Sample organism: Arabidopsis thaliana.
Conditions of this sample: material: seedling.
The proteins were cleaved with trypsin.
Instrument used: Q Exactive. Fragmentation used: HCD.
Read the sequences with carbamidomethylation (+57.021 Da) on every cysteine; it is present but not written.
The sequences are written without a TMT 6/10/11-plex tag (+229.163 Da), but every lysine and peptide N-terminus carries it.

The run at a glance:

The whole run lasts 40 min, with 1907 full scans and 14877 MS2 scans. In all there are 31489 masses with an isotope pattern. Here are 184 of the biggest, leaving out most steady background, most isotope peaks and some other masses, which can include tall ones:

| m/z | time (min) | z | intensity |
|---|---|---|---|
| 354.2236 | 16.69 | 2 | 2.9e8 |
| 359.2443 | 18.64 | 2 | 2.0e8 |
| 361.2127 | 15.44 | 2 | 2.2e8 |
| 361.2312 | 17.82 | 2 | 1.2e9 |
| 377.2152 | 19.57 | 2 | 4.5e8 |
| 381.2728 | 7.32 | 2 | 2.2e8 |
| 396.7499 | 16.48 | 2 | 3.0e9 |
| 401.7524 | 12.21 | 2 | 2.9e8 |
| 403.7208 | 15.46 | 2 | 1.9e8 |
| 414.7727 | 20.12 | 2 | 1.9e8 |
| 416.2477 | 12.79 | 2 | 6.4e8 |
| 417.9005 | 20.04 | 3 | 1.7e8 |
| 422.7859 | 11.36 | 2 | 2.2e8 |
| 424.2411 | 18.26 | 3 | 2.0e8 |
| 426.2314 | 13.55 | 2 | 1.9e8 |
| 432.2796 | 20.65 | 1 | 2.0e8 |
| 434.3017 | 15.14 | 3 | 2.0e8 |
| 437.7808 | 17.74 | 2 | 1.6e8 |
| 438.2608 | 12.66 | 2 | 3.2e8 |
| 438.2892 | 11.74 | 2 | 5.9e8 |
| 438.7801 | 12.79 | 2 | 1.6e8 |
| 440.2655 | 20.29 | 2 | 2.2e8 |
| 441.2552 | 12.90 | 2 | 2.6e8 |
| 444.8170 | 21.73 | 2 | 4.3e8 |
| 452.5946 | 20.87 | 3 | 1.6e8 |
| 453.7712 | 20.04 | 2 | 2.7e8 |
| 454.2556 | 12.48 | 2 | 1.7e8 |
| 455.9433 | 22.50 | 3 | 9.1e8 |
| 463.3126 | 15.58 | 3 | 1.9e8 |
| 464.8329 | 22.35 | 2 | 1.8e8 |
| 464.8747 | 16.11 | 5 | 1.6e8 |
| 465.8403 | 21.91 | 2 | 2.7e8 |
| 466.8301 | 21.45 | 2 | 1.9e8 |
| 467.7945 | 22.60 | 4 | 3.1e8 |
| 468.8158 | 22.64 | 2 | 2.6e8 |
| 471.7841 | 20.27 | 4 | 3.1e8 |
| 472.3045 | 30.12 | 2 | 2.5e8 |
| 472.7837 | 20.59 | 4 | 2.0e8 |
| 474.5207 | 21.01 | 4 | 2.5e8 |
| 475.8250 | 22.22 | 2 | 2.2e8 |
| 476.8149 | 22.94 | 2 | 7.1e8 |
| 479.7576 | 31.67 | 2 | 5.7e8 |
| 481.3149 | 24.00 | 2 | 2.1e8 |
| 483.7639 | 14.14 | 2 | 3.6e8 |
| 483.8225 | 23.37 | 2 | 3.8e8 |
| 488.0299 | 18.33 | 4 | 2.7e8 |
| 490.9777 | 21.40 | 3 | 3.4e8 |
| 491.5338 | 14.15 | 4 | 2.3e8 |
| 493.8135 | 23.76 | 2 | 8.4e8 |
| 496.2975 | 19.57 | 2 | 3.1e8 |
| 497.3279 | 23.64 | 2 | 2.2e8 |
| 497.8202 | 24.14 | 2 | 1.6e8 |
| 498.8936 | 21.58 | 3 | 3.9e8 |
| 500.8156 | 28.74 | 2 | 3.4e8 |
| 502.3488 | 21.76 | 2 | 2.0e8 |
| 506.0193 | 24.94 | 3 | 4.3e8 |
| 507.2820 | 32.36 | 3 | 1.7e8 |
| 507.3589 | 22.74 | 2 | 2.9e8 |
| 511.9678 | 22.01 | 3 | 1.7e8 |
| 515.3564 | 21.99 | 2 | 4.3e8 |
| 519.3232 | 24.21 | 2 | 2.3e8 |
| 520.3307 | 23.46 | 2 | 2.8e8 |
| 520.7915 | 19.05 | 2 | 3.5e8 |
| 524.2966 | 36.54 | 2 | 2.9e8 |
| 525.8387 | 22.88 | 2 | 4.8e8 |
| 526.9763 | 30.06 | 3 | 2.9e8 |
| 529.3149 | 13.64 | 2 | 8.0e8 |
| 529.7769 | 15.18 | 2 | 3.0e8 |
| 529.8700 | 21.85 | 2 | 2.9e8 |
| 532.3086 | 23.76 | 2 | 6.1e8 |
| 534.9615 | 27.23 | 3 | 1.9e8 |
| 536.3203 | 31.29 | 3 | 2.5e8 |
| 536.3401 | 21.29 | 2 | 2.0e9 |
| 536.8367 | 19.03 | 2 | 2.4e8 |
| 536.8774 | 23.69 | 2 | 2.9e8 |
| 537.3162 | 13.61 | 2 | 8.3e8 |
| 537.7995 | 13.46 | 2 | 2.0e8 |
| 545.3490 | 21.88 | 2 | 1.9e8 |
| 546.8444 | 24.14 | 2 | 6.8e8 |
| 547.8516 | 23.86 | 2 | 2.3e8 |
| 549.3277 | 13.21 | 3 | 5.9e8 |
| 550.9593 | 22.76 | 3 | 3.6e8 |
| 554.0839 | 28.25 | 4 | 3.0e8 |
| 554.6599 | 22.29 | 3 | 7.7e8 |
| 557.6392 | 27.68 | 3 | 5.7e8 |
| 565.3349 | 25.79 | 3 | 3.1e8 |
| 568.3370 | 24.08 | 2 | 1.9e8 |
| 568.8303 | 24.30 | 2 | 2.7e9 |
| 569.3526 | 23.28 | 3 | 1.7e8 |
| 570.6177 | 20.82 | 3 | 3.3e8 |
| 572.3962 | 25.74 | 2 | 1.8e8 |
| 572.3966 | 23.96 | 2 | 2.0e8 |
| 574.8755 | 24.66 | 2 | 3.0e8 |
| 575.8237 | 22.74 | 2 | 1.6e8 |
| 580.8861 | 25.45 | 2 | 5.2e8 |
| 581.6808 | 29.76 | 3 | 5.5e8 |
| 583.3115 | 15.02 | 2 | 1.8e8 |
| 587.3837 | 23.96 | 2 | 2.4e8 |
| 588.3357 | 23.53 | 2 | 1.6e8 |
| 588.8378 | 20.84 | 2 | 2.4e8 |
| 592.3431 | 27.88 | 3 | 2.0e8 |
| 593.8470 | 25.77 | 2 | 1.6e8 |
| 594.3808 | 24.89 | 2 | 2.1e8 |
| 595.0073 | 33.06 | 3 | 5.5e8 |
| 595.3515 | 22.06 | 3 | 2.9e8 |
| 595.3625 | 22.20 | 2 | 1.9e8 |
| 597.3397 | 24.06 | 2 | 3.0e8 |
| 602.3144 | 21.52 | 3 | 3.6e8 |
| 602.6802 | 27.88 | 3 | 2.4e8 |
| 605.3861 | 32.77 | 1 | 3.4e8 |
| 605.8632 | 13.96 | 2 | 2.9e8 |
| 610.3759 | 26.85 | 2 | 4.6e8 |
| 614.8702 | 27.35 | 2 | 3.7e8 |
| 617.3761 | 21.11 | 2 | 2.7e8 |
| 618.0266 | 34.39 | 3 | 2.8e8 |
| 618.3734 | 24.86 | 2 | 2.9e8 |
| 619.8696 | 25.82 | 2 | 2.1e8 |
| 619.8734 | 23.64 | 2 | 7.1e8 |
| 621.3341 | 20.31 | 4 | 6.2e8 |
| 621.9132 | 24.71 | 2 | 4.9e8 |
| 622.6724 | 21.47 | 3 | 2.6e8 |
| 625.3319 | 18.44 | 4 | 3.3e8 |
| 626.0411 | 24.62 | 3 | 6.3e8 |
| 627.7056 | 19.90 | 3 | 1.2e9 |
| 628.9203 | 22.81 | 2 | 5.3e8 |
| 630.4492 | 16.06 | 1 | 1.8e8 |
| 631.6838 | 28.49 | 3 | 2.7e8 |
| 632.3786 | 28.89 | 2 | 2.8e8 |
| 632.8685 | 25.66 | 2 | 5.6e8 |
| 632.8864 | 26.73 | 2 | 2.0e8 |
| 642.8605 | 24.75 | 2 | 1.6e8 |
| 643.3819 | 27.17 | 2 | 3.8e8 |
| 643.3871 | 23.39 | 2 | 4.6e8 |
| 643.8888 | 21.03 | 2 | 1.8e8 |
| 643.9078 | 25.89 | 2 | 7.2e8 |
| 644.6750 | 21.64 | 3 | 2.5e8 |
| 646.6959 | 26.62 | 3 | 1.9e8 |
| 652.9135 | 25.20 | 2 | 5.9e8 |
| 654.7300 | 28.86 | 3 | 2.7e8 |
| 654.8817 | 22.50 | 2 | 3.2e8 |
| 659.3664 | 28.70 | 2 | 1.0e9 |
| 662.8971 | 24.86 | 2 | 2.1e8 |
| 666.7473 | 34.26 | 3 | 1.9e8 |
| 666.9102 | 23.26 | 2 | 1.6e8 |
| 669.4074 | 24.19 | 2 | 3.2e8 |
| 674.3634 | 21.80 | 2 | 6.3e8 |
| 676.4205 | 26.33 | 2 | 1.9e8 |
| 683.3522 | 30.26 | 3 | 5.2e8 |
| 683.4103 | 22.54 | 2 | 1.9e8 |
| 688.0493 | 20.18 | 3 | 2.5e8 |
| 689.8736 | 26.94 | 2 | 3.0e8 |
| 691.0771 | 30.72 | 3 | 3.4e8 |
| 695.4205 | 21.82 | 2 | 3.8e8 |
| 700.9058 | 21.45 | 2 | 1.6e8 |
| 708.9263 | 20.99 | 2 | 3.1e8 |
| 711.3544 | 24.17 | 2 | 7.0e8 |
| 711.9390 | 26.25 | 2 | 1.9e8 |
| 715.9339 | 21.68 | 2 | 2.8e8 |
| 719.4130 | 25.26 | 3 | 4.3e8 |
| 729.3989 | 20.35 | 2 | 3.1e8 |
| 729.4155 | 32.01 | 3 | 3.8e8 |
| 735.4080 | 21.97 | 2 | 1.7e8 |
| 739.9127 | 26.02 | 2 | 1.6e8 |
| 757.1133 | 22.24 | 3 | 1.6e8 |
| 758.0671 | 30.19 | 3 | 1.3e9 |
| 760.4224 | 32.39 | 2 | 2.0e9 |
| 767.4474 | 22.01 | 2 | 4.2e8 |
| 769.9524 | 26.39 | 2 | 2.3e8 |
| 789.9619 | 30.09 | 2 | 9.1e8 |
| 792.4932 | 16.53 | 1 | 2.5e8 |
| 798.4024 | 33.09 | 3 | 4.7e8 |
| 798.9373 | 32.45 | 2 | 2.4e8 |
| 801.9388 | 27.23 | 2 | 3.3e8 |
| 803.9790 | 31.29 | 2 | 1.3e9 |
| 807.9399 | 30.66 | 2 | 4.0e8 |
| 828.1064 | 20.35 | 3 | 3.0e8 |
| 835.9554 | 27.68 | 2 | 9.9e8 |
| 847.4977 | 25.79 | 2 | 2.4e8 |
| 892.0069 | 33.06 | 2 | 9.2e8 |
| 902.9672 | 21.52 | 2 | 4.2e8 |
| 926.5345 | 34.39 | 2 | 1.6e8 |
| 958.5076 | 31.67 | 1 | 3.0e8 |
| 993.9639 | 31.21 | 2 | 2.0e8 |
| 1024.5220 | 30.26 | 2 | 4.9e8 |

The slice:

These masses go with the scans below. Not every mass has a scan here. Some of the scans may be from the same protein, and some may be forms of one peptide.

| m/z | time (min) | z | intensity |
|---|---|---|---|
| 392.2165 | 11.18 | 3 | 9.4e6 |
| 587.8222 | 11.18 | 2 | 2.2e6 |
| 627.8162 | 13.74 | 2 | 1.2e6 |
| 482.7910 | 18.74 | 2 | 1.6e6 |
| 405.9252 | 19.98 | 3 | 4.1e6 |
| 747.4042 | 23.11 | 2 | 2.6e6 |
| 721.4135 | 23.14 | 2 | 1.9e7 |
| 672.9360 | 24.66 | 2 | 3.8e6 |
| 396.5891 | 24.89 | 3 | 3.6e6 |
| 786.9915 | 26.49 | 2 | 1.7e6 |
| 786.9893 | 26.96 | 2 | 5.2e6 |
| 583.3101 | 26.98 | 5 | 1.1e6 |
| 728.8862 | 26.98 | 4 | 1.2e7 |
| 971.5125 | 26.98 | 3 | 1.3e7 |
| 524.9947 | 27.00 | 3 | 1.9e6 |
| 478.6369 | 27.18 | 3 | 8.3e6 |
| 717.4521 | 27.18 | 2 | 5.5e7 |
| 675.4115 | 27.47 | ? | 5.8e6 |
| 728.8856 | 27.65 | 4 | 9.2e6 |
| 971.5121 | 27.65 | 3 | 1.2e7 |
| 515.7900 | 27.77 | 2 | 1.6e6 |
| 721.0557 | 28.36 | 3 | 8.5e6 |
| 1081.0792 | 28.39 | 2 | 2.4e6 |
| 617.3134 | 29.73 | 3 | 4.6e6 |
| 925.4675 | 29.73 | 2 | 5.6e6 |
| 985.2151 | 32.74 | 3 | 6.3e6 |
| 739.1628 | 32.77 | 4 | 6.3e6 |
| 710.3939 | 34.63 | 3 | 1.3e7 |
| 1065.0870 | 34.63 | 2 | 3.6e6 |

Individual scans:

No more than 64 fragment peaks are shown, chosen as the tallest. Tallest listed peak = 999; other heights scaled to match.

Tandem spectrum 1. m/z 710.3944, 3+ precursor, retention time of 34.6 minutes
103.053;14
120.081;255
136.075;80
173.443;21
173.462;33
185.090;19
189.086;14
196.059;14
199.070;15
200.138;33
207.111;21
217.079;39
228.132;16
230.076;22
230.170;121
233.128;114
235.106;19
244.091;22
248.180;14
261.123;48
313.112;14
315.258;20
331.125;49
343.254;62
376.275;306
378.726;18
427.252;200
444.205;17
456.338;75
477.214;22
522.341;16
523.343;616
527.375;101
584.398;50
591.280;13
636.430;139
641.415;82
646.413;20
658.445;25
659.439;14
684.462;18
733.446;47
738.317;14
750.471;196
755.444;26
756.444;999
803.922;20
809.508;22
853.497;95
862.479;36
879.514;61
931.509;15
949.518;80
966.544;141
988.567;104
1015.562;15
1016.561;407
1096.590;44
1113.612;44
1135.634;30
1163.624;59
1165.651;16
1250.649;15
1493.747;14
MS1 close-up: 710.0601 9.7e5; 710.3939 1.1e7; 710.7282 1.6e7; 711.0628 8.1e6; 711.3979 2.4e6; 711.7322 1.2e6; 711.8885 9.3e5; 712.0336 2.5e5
Interpreted peaks: 376.275 -> y(1), 523.343 -> y(2), 636.430 -> y(3), 750.471 -> y(4), 879.514 -> y(5), 966.544 -> y(6), 1113.612 -> y(7), 343.254 -> b(1), 456.338 -> b(2), 527.375 -> b(3), 584.398 -> b(4), 641.415 -> b(5), 756.444 -> b(6), 853.497 -> b(7), 1016.561 -> b(8), 1163.624 -> b(9), 1250.649 -> b(10), 1493.747 -> b(12), 733.446 -> y(4)-17, 862.479 -> y(5)-17, 949.518 -> y(6)-17, 1096.590 -> y(7)-17, 315.258 -> a(1), 988.567 -> a(8), 1135.634 -> a(9), 200.138 -> int NL-28, 207.111 -> int FS-28, 228.132 -> int NL, 230.076 -> int GGD, 233.128 -> int PY-28, 235.106 -> int FS, 244.091 -> int EN, 261.123 -> int PY, 313.112 -> int SEN-18, 331.125 -> int SEN, 444.205 -> int SENL, 120.081 -> imm F, 136.075 -> imm Y, 230.170 -> intact tag
Potential peptides:
- LLAGGDPYFSENLFK - 99%

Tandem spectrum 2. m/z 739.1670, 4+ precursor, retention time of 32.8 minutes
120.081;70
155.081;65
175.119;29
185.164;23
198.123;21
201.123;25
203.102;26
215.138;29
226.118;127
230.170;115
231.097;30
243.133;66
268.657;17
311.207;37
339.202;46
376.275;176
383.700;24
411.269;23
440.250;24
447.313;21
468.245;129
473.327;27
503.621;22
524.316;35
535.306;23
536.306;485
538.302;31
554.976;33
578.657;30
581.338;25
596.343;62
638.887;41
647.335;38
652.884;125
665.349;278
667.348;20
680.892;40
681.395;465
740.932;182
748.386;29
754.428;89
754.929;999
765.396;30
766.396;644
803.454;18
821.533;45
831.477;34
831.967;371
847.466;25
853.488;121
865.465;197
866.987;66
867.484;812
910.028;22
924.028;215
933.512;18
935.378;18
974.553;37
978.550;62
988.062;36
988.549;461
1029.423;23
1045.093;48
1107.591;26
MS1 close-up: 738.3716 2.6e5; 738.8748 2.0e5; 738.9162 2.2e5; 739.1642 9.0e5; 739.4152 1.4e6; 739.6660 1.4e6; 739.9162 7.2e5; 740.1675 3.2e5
Interpreted peaks: 376.275 -> y(1), 536.306 -> y(2), 268.657 -> y(2)^2, 665.349 -> y(3), 766.396 -> y(4), 383.700 -> y(4)^2, 865.465 -> y(5), 978.550 -> y(6), 1107.591 -> y(7), 821.533 -> b(3), 411.269 -> b(3)^2, 524.316 -> b(5)^2, 596.343 -> b(7)^2, 652.884 -> b(8)^2, 681.395 -> b(9)^2, 754.929 -> b(10)^2, 803.454 -> b(11)^2, 831.967 -> b(12)^2, 867.484 -> b(13)^2, 924.028 -> b(14)^2, 988.549 -> b(15)^2, 1045.093 -> b(16)^2, 647.335 -> y(3)-18, 748.386 -> y(4)-18, 155.081 -> int PG, 201.123 -> int VT, 203.102 -> int TE-28, 215.138 -> int LE-28, 226.118 -> int PGA, 231.097 -> int TE, 243.133 -> int LE, 339.202 -> int PGAL, 468.245 -> int PGALE, 120.081 -> imm F, 230.170 -> intact tag
Potential peptides:
- YAKPESGIGFPGALELVTECK - 90%

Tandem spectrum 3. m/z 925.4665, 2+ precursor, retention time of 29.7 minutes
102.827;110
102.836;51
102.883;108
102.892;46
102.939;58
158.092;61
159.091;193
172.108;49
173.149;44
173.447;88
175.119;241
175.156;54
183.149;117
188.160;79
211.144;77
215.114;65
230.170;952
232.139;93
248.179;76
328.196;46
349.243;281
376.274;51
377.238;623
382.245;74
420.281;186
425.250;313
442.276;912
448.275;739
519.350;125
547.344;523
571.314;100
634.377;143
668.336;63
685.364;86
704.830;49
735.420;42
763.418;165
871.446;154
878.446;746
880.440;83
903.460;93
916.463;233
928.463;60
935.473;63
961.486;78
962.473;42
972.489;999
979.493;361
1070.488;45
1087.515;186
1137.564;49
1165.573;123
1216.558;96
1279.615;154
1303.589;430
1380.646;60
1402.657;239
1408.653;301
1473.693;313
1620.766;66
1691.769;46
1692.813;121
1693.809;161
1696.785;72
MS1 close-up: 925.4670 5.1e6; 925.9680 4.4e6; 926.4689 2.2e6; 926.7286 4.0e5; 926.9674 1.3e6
Interpreted peaks: 175.119 -> y(1), 232.139 -> y(2), 442.276 -> y(4), 571.314 -> y(5), 685.364 -> y(6), 871.446 -> y(7), 972.489 -> y(8), 1087.515 -> y(9), 1216.558 -> y(10), 1303.589 -> y(11), 1402.657 -> y(12), 1473.693 -> y(13), 377.238 -> b(1), 448.275 -> b(2), 547.344 -> b(3), 634.377 -> b(4), 763.418 -> b(5), 878.446 -> b(6), 979.493 -> b(7), 1165.573 -> b(8), 1279.615 -> b(9), 1408.653 -> b(10), 158.092 -> y(1)-17, 215.114 -> y(2)-17, 328.196 -> y(3)-17, 425.250 -> y(4)-17, 668.336 -> y(6)-17, 1070.488 -> y(9)-17, 961.486 -> b(7)-18, 349.243 -> a(1), 420.281 -> a(2), 519.350 -> a(3), 735.420 -> a(5), 916.463 -> p-18^2, 183.149 -> int PL-28, 211.144 -> int PL, 159.091 -> imm W, 230.170 -> intact tag
Potential peptides:
- FAVSEDTWNEPLGR - 99%

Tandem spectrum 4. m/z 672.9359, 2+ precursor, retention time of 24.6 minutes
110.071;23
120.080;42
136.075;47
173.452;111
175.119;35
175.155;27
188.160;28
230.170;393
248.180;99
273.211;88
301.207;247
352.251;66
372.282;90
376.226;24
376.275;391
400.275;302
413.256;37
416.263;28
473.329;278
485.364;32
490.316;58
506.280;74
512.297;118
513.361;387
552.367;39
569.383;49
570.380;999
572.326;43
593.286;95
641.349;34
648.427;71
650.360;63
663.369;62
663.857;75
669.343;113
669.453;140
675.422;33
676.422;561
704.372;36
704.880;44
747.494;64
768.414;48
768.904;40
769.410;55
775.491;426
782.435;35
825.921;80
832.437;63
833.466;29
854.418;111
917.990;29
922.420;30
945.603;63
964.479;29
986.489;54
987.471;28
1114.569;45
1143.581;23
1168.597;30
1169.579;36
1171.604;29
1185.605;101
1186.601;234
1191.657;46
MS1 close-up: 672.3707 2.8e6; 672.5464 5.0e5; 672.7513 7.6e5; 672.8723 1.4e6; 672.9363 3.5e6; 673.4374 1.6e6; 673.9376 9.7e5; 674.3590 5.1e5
Interpreted peaks: 376.275 -> y(1), 473.329 -> y(2), 570.380 -> y(3), 669.453 -> y(4), 945.603 -> y(6), 301.207 -> b(1), 400.275 -> b(2), 513.361 -> b(3), 676.422 -> b(4), 775.491 -> b(5), 552.367 -> y(3)-18, 273.211 -> a(1), 372.282 -> a(2), 485.364 -> a(3), 648.427 -> a(4), 747.494 -> a(5), 136.075 -> imm Y, 230.170 -> intact tag
Potential peptides:
- AVLYVPPK - 99%

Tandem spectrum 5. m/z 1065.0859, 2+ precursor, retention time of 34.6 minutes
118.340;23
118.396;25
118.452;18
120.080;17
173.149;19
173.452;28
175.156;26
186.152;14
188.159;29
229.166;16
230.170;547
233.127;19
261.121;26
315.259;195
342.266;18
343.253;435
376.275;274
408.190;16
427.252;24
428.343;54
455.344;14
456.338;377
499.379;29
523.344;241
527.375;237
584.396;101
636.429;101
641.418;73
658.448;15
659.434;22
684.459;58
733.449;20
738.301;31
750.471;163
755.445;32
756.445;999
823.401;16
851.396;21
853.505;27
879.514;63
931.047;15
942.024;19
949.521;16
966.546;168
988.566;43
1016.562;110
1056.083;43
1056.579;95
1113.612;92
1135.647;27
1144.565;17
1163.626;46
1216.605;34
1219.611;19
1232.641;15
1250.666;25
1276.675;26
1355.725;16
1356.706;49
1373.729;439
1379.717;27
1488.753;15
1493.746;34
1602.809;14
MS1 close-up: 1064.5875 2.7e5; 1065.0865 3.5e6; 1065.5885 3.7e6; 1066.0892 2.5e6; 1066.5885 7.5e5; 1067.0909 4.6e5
Same neutral mass as scan 1, in a different charge state and at about the same time. The peaks in common include that scan's b(12), y(1), y(2), y(3), y(4), y(5), y(6) and y(7).
Interpreted peaks: 376.275 -> y(1), 523.344 -> y(2), 636.429 -> y(3), 750.471 -> y(4), 879.514 -> y(5), 966.546 -> y(6), 1113.612 -> y(7), 1276.675 -> y(8), 1373.729 -> y(9), 1488.753 -> y(10), 1602.809 -> y(12), 343.253 -> b(1), 456.338 -> b(2), 527.375 -> b(3), 584.396 -> b(4), 641.418 -> b(5), 756.445 -> b(6), 853.505 -> b(7), 1016.562 -> b(8), 1163.626 -> b(9), 1250.666 -> b(10), 1493.746 -> b(12), 733.449 -> y(4)-17, 949.521 -> y(6)-17, 1355.725 -> y(9)-18, 1356.706 -> y(9)-17, 1232.641 -> b(10)-18, 315.259 -> a(1), 428.343 -> a(2), 499.379 -> a(3), 988.566 -> a(8), 1056.083 -> p-18^2, 1056.579 -> p-17^2, 233.127 -> int PY-28, 261.121 -> int PY, 408.190 -> int PYF, 120.080 -> imm F, 230.170 -> intact tag
Potential peptides:
- LLAGGDPYFSENLFK - 99%

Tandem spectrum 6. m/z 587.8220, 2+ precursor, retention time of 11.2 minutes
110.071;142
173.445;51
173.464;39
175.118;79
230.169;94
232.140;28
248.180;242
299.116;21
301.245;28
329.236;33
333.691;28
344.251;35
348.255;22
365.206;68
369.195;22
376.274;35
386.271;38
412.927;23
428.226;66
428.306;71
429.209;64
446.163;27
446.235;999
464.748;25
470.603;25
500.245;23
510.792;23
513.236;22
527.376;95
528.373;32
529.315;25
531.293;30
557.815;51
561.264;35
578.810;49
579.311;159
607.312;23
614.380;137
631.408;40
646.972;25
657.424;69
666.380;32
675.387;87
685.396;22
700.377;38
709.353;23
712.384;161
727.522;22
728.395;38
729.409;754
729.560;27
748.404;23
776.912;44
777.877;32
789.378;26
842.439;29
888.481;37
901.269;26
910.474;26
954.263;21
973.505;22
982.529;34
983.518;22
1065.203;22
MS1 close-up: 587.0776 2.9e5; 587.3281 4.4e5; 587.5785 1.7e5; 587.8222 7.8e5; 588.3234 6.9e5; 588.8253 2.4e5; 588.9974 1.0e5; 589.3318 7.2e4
Interpreted peaks: 175.118 -> y(1), 446.235 -> y(4), 561.264 -> y(5), 789.378 -> y(7), 386.271 -> b(1), 614.380 -> b(3), 729.409 -> b(4), 365.206 -> b(4)^2, 428.226 -> y(4)-18, 429.209 -> y(4)-17, 712.384 -> b(4)-17, 982.529 -> b(7)-18, 578.810 -> p-18^2, 579.311 -> p-17^2, 230.169 -> intact tag
Potential peptides:
- RLDDPSSR - 70%
- something unlisted - 30%

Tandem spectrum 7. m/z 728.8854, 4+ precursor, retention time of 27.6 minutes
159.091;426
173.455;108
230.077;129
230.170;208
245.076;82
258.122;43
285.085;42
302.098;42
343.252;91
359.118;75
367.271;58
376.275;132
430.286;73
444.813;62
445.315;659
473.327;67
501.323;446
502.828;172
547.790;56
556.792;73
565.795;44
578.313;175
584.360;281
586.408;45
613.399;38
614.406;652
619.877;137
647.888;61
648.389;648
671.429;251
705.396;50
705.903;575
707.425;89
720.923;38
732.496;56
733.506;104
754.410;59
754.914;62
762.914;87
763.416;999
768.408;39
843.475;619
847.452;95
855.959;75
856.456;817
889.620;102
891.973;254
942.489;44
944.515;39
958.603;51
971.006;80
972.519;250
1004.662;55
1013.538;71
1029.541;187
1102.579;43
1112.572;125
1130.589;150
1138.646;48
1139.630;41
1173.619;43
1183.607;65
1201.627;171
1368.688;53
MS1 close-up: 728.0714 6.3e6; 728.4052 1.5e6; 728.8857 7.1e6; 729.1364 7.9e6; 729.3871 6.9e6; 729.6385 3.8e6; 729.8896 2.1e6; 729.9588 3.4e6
Interpreted peaks: 376.275 -> y(1), 367.271 -> y(2)^2, 889.620 -> y(4), 445.315 -> y(4)^2, 502.828 -> y(5)^2, 584.360 -> y(6)^2, 619.877 -> y(7)^2, 648.389 -> y(8)^2, 705.903 -> y(9)^2, 763.416 -> y(10)^2, 856.456 -> y(11)^2, 891.973 -> y(12)^2, 942.489 -> y(13)^2, 971.006 -> y(14)^2, 343.252 -> b(1), 430.286 -> b(2), 501.323 -> b(3), 614.406 -> b(4), 671.429 -> b(5), 843.475 -> b(7), 972.519 -> b(8), 1029.541 -> b(9), 1130.589 -> b(10), 1201.627 -> b(11), 754.410 -> y(10)-18^2, 847.452 -> y(11)-18^2, 1112.572 -> b(10)-18, 1183.607 -> b(11)-18, 473.327 -> a(3), 586.408 -> a(4), 230.077 -> int GGD, 245.076 -> int DE, 258.122 -> int AW, 302.098 -> int GDE, 359.118 -> int GGDE, 159.091 -> imm W, 230.170 -> intact tag, 754.914 -> y(10)-18^2 iso1
Potential peptides:
- LSAIGGDEGTAWDDGAYDGVKK - 99%

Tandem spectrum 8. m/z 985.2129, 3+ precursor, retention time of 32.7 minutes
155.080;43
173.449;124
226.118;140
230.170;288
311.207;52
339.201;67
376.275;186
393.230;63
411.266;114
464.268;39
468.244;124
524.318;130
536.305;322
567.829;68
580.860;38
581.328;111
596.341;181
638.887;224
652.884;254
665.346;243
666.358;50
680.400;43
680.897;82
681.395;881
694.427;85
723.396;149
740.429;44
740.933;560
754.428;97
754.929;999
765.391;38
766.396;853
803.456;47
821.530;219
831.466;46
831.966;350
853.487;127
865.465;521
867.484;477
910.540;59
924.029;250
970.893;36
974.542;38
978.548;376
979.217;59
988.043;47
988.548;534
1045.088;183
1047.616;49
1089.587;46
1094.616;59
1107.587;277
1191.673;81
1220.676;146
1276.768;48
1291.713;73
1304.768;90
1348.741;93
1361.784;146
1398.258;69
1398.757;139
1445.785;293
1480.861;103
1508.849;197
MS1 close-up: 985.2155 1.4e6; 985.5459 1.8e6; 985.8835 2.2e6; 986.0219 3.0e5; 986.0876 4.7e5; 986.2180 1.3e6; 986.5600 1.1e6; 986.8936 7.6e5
The same neutral mass as scan 2, at another charge and at about the same time. Shared peaks include that scan's b(16)^2, y(1), y(2), y(3), y(4), y(5), y(6) and y(7).
Interpreted peaks: 376.275 -> y(1), 536.305 -> y(2), 665.346 -> y(3), 766.396 -> y(4), 865.465 -> y(5), 978.548 -> y(6), 1107.587 -> y(7), 1220.676 -> y(8), 1291.713 -> y(9), 1348.741 -> y(10), 1445.785 -> y(11), 723.396 -> y(11)^2, 393.230 -> b(1), 464.268 -> b(2), 821.530 -> b(3), 411.266 -> b(3)^2, 1047.616 -> b(5), 524.318 -> b(5)^2, 567.829 -> b(6)^2, 1191.673 -> b(7), 596.341 -> b(7)^2, 1304.768 -> b(8), 652.884 -> b(8)^2, 1361.784 -> b(9), 681.395 -> b(9)^2, 1508.849 -> b(10), 754.929 -> b(10)^2, 803.456 -> b(11)^2, 831.966 -> b(12)^2, 867.484 -> b(13)^2, 924.029 -> b(14)^2, 988.548 -> b(15)^2, 1045.088 -> b(16)^2, 1094.616 -> b(17)^2, 1089.587 -> y(7)-18, 666.358 -> y(10)-17^2, 1276.768 -> a(8), 1480.861 -> a(10), 979.217 -> p-18^3, 155.080 -> int PG, 226.118 -> int PGA, 339.201 -> int PGAL, 468.244 -> int PGALE, 581.328 -> int PGALEL, 230.170 -> intact tag
Potential peptides:
- YAKPESGIGFPGALELVTECK - 99%

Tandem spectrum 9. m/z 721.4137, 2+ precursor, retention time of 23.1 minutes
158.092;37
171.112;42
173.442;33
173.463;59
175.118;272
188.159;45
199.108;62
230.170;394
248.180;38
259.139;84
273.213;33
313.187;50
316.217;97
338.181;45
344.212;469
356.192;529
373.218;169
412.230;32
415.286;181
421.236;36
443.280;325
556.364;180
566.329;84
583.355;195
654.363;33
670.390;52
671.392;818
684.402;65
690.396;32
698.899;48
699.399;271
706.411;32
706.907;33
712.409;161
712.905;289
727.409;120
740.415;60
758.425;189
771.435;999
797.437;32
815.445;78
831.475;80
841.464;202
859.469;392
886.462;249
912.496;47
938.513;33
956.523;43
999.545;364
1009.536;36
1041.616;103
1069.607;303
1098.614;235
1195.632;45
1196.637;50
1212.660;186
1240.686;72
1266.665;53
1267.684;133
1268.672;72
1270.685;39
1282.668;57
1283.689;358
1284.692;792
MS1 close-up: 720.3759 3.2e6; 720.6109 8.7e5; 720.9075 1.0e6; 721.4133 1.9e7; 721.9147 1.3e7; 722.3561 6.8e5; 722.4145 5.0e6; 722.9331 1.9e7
Interpreted peaks: 175.118 -> y(1), 373.218 -> y(3), 583.355 -> y(5), 684.402 -> y(6), 771.435 -> y(7), 886.462 -> y(8), 999.545 -> y(9), 1098.614 -> y(10), 344.212 -> b(1), 443.280 -> b(2), 556.364 -> b(3), 671.392 -> b(4), 758.425 -> b(5), 859.469 -> b(6), 956.523 -> b(7), 1069.607 -> b(8), 158.092 -> y(1)-17, 259.139 -> y(2)-17, 356.192 -> y(3)-17, 566.329 -> y(5)-17, 654.363 -> b(4)-17, 740.415 -> b(5)-18, 841.464 -> b(6)-18, 938.513 -> b(7)-18, 316.217 -> a(1), 415.286 -> a(2), 831.475 -> a(6), 1041.616 -> a(8), 712.409 -> p-18^2, 712.905 -> p-17^2, 171.112 -> int TP-28, 199.108 -> int TP, 230.170 -> intact tag
Potential peptides:
- NVLDSTPLPTR - 99%

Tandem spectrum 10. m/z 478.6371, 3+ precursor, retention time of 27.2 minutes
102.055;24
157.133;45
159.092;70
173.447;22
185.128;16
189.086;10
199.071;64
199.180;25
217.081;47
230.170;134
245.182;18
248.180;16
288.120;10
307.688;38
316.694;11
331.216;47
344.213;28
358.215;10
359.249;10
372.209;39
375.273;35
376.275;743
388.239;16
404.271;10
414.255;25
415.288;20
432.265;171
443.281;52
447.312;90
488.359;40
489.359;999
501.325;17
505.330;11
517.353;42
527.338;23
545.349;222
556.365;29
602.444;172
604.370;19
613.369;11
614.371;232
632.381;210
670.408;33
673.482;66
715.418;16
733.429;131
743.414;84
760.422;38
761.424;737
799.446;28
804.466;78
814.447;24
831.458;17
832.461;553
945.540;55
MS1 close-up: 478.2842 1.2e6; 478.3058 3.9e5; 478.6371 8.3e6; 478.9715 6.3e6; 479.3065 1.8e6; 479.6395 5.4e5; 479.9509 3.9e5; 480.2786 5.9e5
Interpreted peaks: 376.275 -> y(1), 489.359 -> y(2), 245.182 -> y(2)^2, 602.444 -> y(3), 673.482 -> y(4), 331.216 -> b(1), 432.265 -> b(2), 545.349 -> b(3), 632.381 -> b(4), 761.424 -> b(5), 832.461 -> b(6), 945.540 -> b(7), 359.249 -> y(1)-17, 414.255 -> b(2)-18, 527.338 -> b(3)-18, 614.371 -> b(4)-18, 743.414 -> b(5)-18, 814.447 -> b(6)-18, 404.271 -> a(2), 517.353 -> a(3), 733.429 -> a(5), 804.466 -> a(6), 157.133 -> int AI-28, 185.128 -> int AI, 189.086 -> int SE-28, 199.071 -> int SE-18, 217.081 -> int SE, 288.120 -> int SEA, 102.055 -> imm E, 230.170 -> intact tag
Potential peptides:
- TTLSEAILK - 99%

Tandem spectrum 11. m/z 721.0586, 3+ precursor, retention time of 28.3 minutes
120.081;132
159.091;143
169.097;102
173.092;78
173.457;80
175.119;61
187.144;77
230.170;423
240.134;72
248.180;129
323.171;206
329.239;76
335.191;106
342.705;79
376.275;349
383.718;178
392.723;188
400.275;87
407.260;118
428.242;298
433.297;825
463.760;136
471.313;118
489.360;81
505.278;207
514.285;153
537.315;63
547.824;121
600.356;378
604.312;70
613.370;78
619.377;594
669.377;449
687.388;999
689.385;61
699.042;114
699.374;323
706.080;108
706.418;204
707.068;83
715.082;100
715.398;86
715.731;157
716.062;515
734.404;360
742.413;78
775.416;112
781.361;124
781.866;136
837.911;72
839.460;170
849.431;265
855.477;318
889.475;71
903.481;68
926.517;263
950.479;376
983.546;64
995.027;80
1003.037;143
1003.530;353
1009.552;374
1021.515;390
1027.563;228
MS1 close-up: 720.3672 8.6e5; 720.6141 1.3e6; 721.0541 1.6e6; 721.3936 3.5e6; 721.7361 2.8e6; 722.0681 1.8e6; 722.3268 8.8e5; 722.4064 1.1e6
Interpreted peaks: 376.275 -> y(1), 433.297 -> y(2), 619.377 -> y(3), 734.404 -> y(4), 849.431 -> y(5), 950.479 -> y(6), 1021.515 -> y(7), 329.239 -> b(1), 400.275 -> b(2), 471.313 -> b(3), 600.356 -> b(4), 687.388 -> b(5), 855.477 -> b(7), 926.517 -> b(8), 1027.563 -> b(9), 669.377 -> b(5)-18, 1009.552 -> b(9)-18, 169.097 -> int PA, 173.092 -> int AT, 240.134 -> int PAA, 159.091 -> imm W, 230.170 -> intact tag
Potential peptides:
- VAAESPAATIATDDWGK - 99%

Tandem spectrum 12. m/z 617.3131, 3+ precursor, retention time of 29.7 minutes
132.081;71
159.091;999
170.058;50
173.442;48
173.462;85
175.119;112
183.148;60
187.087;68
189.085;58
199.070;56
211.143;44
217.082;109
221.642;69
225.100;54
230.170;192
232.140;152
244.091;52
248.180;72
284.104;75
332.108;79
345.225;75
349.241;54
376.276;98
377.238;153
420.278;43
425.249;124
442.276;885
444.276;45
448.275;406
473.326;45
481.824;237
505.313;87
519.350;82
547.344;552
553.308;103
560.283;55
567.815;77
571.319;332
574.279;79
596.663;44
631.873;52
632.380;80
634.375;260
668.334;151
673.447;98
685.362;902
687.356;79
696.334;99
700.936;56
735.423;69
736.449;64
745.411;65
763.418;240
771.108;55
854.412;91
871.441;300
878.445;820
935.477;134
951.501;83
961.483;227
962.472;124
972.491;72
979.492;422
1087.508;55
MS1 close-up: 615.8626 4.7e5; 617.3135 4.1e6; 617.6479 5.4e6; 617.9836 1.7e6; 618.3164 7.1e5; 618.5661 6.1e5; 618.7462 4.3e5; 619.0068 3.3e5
The same neutral mass as scan 3, at another charge and at about the same time. Shared peaks include scan 3's y(1), y(2), y(4), y(5), y(6), y(7), y(8) and y(9).
Interpreted peaks: 175.119 -> y(1), 232.140 -> y(2), 345.225 -> y(3), 442.276 -> y(4), 221.642 -> y(4)^2, 571.319 -> y(5), 685.362 -> y(6), 871.441 -> y(7), 972.491 -> y(8), 1087.508 -> y(9), 377.238 -> b(1), 448.275 -> b(2), 547.344 -> b(3), 634.375 -> b(4), 763.418 -> b(5), 878.445 -> b(6), 979.492 -> b(7), 425.249 -> y(4)-17, 553.308 -> y(5)-18, 668.334 -> y(6)-17, 854.412 -> y(7)-17, 745.411 -> b(5)-18, 961.483 -> b(7)-18, 349.241 -> a(1), 420.278 -> a(2), 519.350 -> a(3), 735.423 -> a(5), 951.501 -> a(7), 183.148 -> int PL-28, 189.085 -> int SE-28, 199.070 -> int SE-18, 211.143 -> int PL, 217.082 -> int SE, 244.091 -> int NE, 332.108 -> int SED, 159.091 -> imm W, 230.170 -> intact tag
Potential peptides:
- FAVSEDTWNEPLGR - 99%

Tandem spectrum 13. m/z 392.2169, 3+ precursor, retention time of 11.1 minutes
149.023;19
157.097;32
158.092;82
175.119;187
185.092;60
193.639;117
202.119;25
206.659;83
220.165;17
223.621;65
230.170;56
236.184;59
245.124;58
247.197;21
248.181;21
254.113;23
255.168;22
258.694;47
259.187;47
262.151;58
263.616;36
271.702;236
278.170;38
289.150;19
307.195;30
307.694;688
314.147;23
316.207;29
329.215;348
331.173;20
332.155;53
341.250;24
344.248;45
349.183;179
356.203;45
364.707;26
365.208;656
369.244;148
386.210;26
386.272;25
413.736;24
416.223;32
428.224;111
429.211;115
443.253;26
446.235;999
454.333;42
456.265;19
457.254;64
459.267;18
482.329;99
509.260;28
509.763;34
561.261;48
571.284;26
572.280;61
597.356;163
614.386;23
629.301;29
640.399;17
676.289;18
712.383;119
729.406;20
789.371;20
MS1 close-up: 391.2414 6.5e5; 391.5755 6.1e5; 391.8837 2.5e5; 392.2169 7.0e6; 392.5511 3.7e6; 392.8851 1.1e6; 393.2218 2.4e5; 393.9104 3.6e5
Interpreted peaks: 175.119 -> y(1), 262.151 -> y(2), 349.183 -> y(3), 446.235 -> y(4), 223.621 -> y(4)^2, 561.261 -> y(5), 676.289 -> y(6), 789.371 -> y(7), 386.272 -> b(1), 193.639 -> b(1)^2, 614.386 -> b(3), 307.694 -> b(3)^2, 729.406 -> b(4), 365.208 -> b(4)^2, 413.736 -> b(5)^2, 457.254 -> b(6)^2, 158.092 -> y(1)-17, 245.124 -> y(2)-17, 331.173 -> y(3)-18, 332.155 -> y(3)-17, 428.224 -> y(4)-18, 429.211 -> y(4)-17, 482.329 -> b(2)-17, 597.356 -> b(3)-17, 712.383 -> b(4)-17, 356.203 -> b(4)-18^2, 386.210 -> p-18^3, 157.097 -> int PS-28, 185.092 -> int PS, 230.170 -> intact tag
Potential peptides:
- RLDDPSSR - 99%

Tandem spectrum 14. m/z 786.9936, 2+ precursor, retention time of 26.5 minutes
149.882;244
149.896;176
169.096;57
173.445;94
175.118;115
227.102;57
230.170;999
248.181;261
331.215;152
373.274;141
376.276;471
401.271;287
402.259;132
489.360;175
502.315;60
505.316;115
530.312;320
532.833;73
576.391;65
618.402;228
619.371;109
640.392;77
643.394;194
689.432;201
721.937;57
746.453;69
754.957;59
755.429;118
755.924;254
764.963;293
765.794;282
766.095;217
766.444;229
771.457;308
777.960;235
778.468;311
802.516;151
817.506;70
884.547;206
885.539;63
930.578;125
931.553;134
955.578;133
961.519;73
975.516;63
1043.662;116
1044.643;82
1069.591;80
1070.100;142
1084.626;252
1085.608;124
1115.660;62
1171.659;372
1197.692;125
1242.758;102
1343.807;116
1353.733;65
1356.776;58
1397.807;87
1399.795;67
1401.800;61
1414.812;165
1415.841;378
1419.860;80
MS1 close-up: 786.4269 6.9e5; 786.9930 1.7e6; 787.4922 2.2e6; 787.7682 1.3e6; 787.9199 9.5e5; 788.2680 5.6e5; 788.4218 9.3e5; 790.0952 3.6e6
Interpreted peaks: 376.276 -> y(1), 489.360 -> y(2), 618.402 -> y(3), 689.432 -> y(4), 802.516 -> y(5), 930.578 -> y(6), 1043.662 -> y(7), 1242.758 -> y(9), 331.215 -> b(1), 402.259 -> b(2), 530.312 -> b(3), 643.394 -> b(4), 771.457 -> b(5), 884.547 -> b(6), 955.578 -> b(7), 1084.626 -> b(8), 1197.692 -> b(9), 502.315 -> a(3), 778.468 -> p-17^2, 230.170 -> intact tag
Potential peptides:
- TAQLQLAEIK - 90%

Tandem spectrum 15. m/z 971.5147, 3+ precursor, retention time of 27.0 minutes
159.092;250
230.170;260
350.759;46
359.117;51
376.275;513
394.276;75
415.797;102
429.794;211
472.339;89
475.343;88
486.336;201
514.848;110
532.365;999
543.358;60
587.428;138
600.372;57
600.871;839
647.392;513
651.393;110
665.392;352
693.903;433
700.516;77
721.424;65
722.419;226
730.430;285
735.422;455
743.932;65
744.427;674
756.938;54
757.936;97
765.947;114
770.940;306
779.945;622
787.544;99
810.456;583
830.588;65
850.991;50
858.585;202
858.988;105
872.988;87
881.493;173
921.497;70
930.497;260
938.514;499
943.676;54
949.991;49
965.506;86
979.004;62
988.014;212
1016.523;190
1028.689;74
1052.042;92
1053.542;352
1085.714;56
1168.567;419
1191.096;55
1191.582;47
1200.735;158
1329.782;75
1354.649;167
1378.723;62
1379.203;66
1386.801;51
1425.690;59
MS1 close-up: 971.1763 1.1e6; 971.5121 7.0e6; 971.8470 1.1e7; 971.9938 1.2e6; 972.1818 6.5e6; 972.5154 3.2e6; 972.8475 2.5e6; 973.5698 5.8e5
Interpreted peaks: 376.275 -> y(1), 475.343 -> y(2), 532.365 -> y(3), 647.392 -> y(4), 810.456 -> y(5), 881.493 -> y(6), 938.514 -> y(7), 1053.542 -> y(8), 1168.567 -> y(9), 1354.649 -> y(10), 1425.690 -> y(11), 587.428 -> b(1), 700.516 -> b(2), 350.759 -> b(2)^2, 787.544 -> b(3), 394.276 -> b(3)^2, 858.585 -> b(4), 429.794 -> b(4)^2, 486.336 -> b(5)^2, 1028.689 -> b(6), 514.848 -> b(6)^2, 1085.714 -> b(7), 543.358 -> b(7)^2, 1200.735 -> b(8), 600.871 -> b(8)^2, 1329.782 -> b(9), 665.392 -> b(9)^2, 1386.801 -> b(10), 693.903 -> b(10)^2, 744.427 -> b(11)^2, 779.945 -> b(12)^2, 872.988 -> b(13)^2, 930.497 -> b(14)^2, 988.014 -> b(15)^2, 1016.523 -> b(16)^2, 1052.042 -> b(17)^2, 1191.096 -> b(19)^2, 735.422 -> b(11)-18^2, 770.940 -> b(12)-18^2, 979.004 -> b(15)-18^2, 830.588 -> a(4), 965.506 -> p-18^3, 359.117 -> int GGDE, 159.092 -> imm W, 230.170 -> intact tag
Potential peptides:
- KLSAIGGDEGTAWDDGAYDGVK - 99%

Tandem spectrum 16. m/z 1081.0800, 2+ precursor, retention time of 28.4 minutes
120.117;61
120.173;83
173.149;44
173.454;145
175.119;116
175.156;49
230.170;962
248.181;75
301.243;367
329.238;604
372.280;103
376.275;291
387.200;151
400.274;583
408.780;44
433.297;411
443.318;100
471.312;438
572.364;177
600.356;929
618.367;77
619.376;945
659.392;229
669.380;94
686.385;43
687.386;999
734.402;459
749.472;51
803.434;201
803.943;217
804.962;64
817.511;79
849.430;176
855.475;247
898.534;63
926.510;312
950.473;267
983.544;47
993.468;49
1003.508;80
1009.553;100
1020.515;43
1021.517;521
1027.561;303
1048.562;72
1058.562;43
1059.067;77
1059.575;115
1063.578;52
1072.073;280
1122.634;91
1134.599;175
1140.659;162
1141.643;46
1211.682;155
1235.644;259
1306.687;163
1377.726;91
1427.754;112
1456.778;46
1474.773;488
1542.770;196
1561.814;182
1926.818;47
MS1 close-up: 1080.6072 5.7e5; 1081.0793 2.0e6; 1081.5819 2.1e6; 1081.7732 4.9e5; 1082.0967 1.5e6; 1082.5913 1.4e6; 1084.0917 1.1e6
The same neutral mass as scan 11, at another charge and at about the same time. The peaks in common include scan 11's b(9), y(1), y(2), y(3), y(4), y(5), y(6) and y(7).
Interpreted peaks: 376.275 -> y(1), 433.297 -> y(2), 619.376 -> y(3), 734.402 -> y(4), 849.430 -> y(5), 950.473 -> y(6), 1021.517 -> y(7), 1134.599 -> y(8), 1235.644 -> y(9), 1306.687 -> y(10), 1377.726 -> y(11), 1474.773 -> y(12), 1561.814 -> y(13), 329.238 -> b(1), 400.274 -> b(2), 471.312 -> b(3), 600.356 -> b(4), 687.386 -> b(5), 855.475 -> b(7), 926.510 -> b(8), 1027.561 -> b(9), 1211.682 -> b(11), 1427.754 -> b(13), 1542.770 -> b(14), 1003.508 -> y(7)-18, 669.380 -> b(5)-18, 1009.553 -> b(9)-18, 1122.634 -> b(10)-18, 301.243 -> a(1), 372.280 -> a(2), 443.318 -> a(3), 572.364 -> a(4), 659.392 -> a(5), 1072.073 -> p-18^2, 230.170 -> intact tag
Potential peptides:
- VAAESPAATIATDDWGK - 99%

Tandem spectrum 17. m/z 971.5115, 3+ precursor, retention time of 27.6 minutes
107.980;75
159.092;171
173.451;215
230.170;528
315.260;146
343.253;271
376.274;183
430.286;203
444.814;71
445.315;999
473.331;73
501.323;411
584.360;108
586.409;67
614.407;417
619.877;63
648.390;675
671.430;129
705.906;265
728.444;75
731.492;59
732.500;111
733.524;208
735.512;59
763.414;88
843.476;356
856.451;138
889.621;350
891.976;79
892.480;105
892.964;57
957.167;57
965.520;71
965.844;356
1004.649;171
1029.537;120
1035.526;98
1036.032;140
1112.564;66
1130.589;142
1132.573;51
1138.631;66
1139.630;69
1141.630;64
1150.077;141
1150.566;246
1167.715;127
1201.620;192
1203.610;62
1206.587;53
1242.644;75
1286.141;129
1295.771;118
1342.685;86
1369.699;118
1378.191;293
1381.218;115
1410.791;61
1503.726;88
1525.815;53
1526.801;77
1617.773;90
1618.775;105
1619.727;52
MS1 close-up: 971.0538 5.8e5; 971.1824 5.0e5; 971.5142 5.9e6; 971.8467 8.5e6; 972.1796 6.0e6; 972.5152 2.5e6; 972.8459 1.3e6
The same neutral mass as scan 7, in a different charge state and at about the same time. The peaks in common include that scan's y(4)^2, y(6)^2, y(7)^2, y(8)^2, y(9)^2, y(10)^2, y(11)^2 and y(12)^2.
Interpreted peaks: 376.274 -> y(1), 733.524 -> y(2), 889.621 -> y(4), 445.315 -> y(4)^2, 1004.649 -> y(5), 1167.715 -> y(6), 584.360 -> y(6)^2, 619.877 -> y(7)^2, 1295.771 -> y(8), 648.390 -> y(8)^2, 1410.791 -> y(9), 705.906 -> y(9)^2, 1525.815 -> y(10), 763.414 -> y(10)^2, 856.451 -> y(11)^2, 891.976 -> y(12)^2, 1035.526 -> y(15)^2, 1150.077 -> y(18)^2, 343.253 -> b(1), 430.286 -> b(2), 501.323 -> b(3), 614.407 -> b(4), 671.430 -> b(5), 728.444 -> b(6), 843.476 -> b(7), 1029.537 -> b(9), 1130.589 -> b(10), 1201.620 -> b(11), 1617.773 -> b(14), 1112.564 -> b(10)-18, 1369.699 -> b(12)-18, 315.260 -> a(1), 473.331 -> a(3), 586.409 -> a(4), 965.520 -> p-18^3, 965.844 -> p-17^3, 159.092 -> imm W, 230.170 -> intact tag, 892.480 -> y(12)^2 iso1, 1036.032 -> y(15)^2 iso1, 1618.775 -> b(14) iso1
Potential peptides:
- LSAIGGDEGTAWDDGAYDGVKK - 99%

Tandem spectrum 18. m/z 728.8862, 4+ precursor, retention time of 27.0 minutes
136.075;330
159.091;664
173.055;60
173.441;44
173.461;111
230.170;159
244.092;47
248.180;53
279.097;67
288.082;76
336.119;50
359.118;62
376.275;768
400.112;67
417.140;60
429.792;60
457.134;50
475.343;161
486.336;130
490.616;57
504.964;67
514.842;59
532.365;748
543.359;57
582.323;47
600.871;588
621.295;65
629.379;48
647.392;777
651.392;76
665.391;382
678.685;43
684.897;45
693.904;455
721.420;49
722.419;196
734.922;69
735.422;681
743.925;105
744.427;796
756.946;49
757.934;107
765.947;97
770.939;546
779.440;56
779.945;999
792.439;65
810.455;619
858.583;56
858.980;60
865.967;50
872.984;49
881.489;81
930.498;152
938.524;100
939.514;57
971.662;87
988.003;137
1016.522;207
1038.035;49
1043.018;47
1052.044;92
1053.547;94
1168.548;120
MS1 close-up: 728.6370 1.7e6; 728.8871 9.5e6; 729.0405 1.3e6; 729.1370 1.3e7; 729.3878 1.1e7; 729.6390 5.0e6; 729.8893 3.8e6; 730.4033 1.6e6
The same neutral mass as scan 15, at another charge and at about the same time. Shared peaks include that scan's b(17)^2, y(1), y(2), y(3), y(4), y(5), y(6) and y(8).
Interpreted peaks: 376.275 -> y(1), 475.343 -> y(2), 532.365 -> y(3), 647.392 -> y(4), 810.455 -> y(5), 881.489 -> y(6), 1053.547 -> y(8), 858.583 -> b(4), 429.792 -> b(4)^2, 971.662 -> b(5), 486.336 -> b(5)^2, 514.842 -> b(6)^2, 543.359 -> b(7)^2, 600.871 -> b(8)^2, 665.391 -> b(9)^2, 693.904 -> b(10)^2, 744.427 -> b(11)^2, 779.945 -> b(12)^2, 872.984 -> b(13)^2, 930.498 -> b(14)^2, 988.003 -> b(15)^2, 1016.522 -> b(16)^2, 1052.044 -> b(17)^2, 629.379 -> y(4)-18, 792.439 -> y(5)-18, 684.897 -> b(10)-18^2, 735.422 -> b(11)-18^2, 770.939 -> b(12)-18^2, 173.055 -> int GD, 244.092 -> int DGA, 279.097 -> int YD, 288.082 -> int DDG, 336.119 -> int YDG, 359.118 -> int GGDE, 417.140 -> int WDD, 136.075 -> imm Y, 159.091 -> imm W, 230.170 -> intact tag
Potential peptides:
- KLSAIGGDEGTAWDDGAYDGVK - 99%

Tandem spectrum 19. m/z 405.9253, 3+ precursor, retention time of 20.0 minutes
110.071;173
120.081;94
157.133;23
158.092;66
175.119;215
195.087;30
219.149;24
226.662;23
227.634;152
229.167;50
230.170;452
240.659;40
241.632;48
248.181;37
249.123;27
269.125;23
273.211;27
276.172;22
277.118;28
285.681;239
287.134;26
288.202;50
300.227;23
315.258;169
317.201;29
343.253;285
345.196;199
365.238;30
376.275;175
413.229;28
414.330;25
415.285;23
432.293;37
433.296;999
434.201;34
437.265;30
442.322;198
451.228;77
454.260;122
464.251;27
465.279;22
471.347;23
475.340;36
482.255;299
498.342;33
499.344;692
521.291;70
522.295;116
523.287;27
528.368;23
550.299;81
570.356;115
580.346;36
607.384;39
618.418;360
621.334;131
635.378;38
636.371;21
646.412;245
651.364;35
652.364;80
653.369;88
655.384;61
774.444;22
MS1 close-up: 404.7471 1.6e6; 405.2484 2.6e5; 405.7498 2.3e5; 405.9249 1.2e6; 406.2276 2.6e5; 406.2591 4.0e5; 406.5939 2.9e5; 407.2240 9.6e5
Interpreted peaks: 376.275 -> y(1), 433.296 -> y(2), 570.356 -> y(3), 285.681 -> y(3)^2, 774.444 -> y(5), 437.265 -> y(6)^2, 343.253 -> b(1), 442.322 -> b(2), 499.344 -> b(3), 646.412 -> b(4), 415.285 -> y(2)-18, 315.258 -> a(1), 414.330 -> a(2), 471.347 -> a(3), 618.418 -> a(4), 195.087 -> int HG, 110.071 -> imm H, 120.081 -> imm F, 230.170 -> intact tag
Potential peptides:
- IVGFHGK - 50%
- LVGFHGK - 50%
Mass alone cannot separate the I and L versions.

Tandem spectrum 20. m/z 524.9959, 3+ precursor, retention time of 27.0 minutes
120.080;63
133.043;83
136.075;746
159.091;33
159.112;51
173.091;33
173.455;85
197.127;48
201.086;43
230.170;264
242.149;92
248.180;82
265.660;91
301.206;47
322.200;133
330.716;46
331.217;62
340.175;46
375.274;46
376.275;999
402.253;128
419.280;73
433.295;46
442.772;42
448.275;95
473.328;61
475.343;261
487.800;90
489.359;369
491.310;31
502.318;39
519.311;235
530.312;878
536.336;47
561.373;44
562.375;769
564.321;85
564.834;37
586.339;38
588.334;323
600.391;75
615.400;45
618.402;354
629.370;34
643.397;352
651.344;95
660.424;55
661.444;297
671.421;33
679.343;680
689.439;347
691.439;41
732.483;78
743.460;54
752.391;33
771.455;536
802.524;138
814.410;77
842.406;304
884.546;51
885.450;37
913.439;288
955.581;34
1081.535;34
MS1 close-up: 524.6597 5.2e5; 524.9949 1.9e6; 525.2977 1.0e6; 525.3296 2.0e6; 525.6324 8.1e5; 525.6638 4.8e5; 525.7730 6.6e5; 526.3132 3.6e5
Same neutral mass as scan 14, in a different charge state and at about the same time. The peaks in common include scan 14's b(5), b(6), b(7), y(1), y(2), y(3), y(4) and y(5).
Interpreted peaks: 376.275 -> y(1), 489.359 -> y(2), 618.402 -> y(3), 689.439 -> y(4), 802.524 -> y(5), 331.217 -> b(1), 402.253 -> b(2), 530.312 -> b(3), 643.397 -> b(4), 771.455 -> b(5), 884.546 -> b(6), 955.581 -> b(7), 600.391 -> y(3)-18, 502.318 -> a(3), 615.400 -> a(4), 743.460 -> a(5), 173.091 -> int AE-28, 201.086 -> int AE, 242.149 -> int QL, 230.170 -> intact tag
Potential peptides:
- TAQLQLAEIK - 99%

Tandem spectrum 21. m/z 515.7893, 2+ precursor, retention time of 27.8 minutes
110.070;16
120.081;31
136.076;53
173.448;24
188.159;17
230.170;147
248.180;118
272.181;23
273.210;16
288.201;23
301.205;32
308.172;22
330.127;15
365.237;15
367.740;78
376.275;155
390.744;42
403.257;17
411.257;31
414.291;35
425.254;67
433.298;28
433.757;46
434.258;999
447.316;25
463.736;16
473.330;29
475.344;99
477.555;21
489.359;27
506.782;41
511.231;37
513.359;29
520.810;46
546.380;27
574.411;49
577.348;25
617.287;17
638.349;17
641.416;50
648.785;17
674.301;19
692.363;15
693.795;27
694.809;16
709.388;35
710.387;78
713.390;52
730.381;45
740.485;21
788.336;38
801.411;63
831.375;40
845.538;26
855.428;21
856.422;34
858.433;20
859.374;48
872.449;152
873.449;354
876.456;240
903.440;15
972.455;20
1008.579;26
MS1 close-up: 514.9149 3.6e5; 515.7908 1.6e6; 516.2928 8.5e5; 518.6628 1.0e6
Interpreted peaks: no ion series assigned
Potential peptides: no confident match

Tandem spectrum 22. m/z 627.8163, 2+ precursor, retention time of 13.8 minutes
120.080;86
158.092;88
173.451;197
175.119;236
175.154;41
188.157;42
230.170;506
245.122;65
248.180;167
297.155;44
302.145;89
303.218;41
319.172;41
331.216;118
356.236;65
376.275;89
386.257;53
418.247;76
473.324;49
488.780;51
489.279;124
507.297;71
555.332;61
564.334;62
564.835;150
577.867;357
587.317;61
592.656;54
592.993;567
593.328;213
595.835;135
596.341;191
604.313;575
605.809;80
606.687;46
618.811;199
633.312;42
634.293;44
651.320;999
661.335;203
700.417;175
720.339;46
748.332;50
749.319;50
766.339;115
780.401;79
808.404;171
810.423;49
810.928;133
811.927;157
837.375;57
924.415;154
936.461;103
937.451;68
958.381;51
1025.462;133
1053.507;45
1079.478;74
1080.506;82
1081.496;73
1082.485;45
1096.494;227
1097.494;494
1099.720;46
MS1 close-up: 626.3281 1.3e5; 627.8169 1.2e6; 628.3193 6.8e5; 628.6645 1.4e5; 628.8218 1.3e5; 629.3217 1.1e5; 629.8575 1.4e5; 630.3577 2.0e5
Interpreted peaks: 175.119 -> y(1), 319.172 -> y(3), 651.320 -> y(6), 766.339 -> y(7), 837.375 -> y(8), 924.415 -> y(9), 331.216 -> b(1), 418.247 -> b(2), 604.313 -> b(4), 661.335 -> b(5), 808.404 -> b(6), 936.461 -> b(7), 1080.506 -> b(9), 158.092 -> y(1)-17, 245.122 -> y(2)-17, 302.145 -> y(3)-17, 633.312 -> y(6)-18, 634.293 -> y(6)-17, 748.332 -> y(7)-18, 749.319 -> y(7)-17, 303.218 -> a(1), 618.811 -> p-18^2, 120.080 -> imm F, 230.170 -> intact tag
Potential peptides:
- TSAN(deam)GFQGSR - 99%

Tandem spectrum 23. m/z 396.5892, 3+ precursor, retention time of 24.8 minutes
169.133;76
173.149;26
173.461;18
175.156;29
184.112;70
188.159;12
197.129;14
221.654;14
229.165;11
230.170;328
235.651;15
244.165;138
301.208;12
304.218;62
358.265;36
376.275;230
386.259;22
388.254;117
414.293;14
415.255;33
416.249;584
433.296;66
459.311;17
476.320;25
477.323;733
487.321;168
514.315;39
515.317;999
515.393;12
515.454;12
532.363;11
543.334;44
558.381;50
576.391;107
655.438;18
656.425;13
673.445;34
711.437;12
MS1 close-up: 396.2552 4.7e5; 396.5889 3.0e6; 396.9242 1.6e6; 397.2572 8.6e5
Interpreted peaks: no ion series assigned
Potential peptides: no peptide assigned

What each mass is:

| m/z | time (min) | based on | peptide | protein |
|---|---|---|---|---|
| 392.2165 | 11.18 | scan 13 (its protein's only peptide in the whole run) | RLDDPSSR | ATS3A (rests on one peptide) |
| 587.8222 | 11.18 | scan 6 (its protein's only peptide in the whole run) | RLDDPSSR (uncertain) | ATS3A, if the peptide is right (rests on one peptide) |
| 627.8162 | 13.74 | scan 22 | TSAN(deam)GFQGSR | SOQ1 |
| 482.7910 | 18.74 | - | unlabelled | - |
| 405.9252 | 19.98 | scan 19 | IVGFHGK (I or L uncertain) | JAL33 (or a close relative) |
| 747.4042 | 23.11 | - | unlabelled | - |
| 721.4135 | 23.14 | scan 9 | NVLDSTPLPTR | SOQ1 |
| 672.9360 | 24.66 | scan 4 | AVLYVPPK | HSP90-7 |
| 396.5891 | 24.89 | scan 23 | unlabelled | - |
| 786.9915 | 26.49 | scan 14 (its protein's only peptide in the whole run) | TAQLQLAEIK | LHCB4.1 (rests on one peptide) |
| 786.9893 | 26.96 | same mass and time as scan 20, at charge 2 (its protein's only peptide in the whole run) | TAQLQLAEIK | LHCB4.1 (rests on one peptide) |
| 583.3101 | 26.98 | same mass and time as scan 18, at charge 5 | KLSAIGGDEGTAWDDGAYDGVK | JAL33 |
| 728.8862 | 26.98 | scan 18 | KLSAIGGDEGTAWDDGAYDGVK | JAL33 |
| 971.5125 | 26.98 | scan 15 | KLSAIGGDEGTAWDDGAYDGVK | JAL33 |
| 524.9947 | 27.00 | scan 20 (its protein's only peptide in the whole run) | TAQLQLAEIK | LHCB4.1 (rests on one peptide) |
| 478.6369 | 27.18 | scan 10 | TTLSEAILK | SOQ1 |
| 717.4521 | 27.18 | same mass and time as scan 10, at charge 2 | TTLSEAILK | SOQ1 |
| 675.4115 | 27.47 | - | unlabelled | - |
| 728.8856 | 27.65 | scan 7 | LSAIGGDEGTAWDDGAYDGVKK | JAL33 |
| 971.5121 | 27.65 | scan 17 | LSAIGGDEGTAWDDGAYDGVKK | JAL33 |
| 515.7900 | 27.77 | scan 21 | unlabelled | - |
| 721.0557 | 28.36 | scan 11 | VAAESPAATIATDDWGK | SOQ1 |
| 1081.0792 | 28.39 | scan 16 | VAAESPAATIATDDWGK | SOQ1 |
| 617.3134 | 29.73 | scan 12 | FAVSEDTWNEPLGR | HSP90-7 |
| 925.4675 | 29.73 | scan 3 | FAVSEDTWNEPLGR | HSP90-7 |
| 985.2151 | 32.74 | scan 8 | YAKPESGIGFPGALELVTECK | SOQ1 |
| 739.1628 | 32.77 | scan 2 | YAKPESGIGFPGALELVTECK | SOQ1 |
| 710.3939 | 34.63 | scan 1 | LLAGGDPYFSENLFK | SOQ1 |
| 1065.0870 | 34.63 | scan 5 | LLAGGDPYFSENLFK | SOQ1 |

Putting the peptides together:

- Scans 1, 2, 5, 8, 9, 10, 11, 16 and 22: 6 peptides of Protein SUPPRESSOR OF QUENCHING 1, chloroplastic (SOQ1, Q8VZ10). These scans cover residues 57-73, 153-173, 262-270, 313-322, 542-552 and 775-789 of its 1055 residues.
- Scans 3, 4 and 12: 2 peptides of Endoplasmin homolog (HSP90-7, Q9STX5). These scans cover residues 231-244 and 392-399 of its 823 residues.
- Scans 7, 15, 17, 18 and 19: 3 peptides of Jacalin-related lectin 33 (JAL33, O04311). These scans cover residues 156-178 and 277-283 of its 300 residues. 1 of the peptides could also come from a close relative.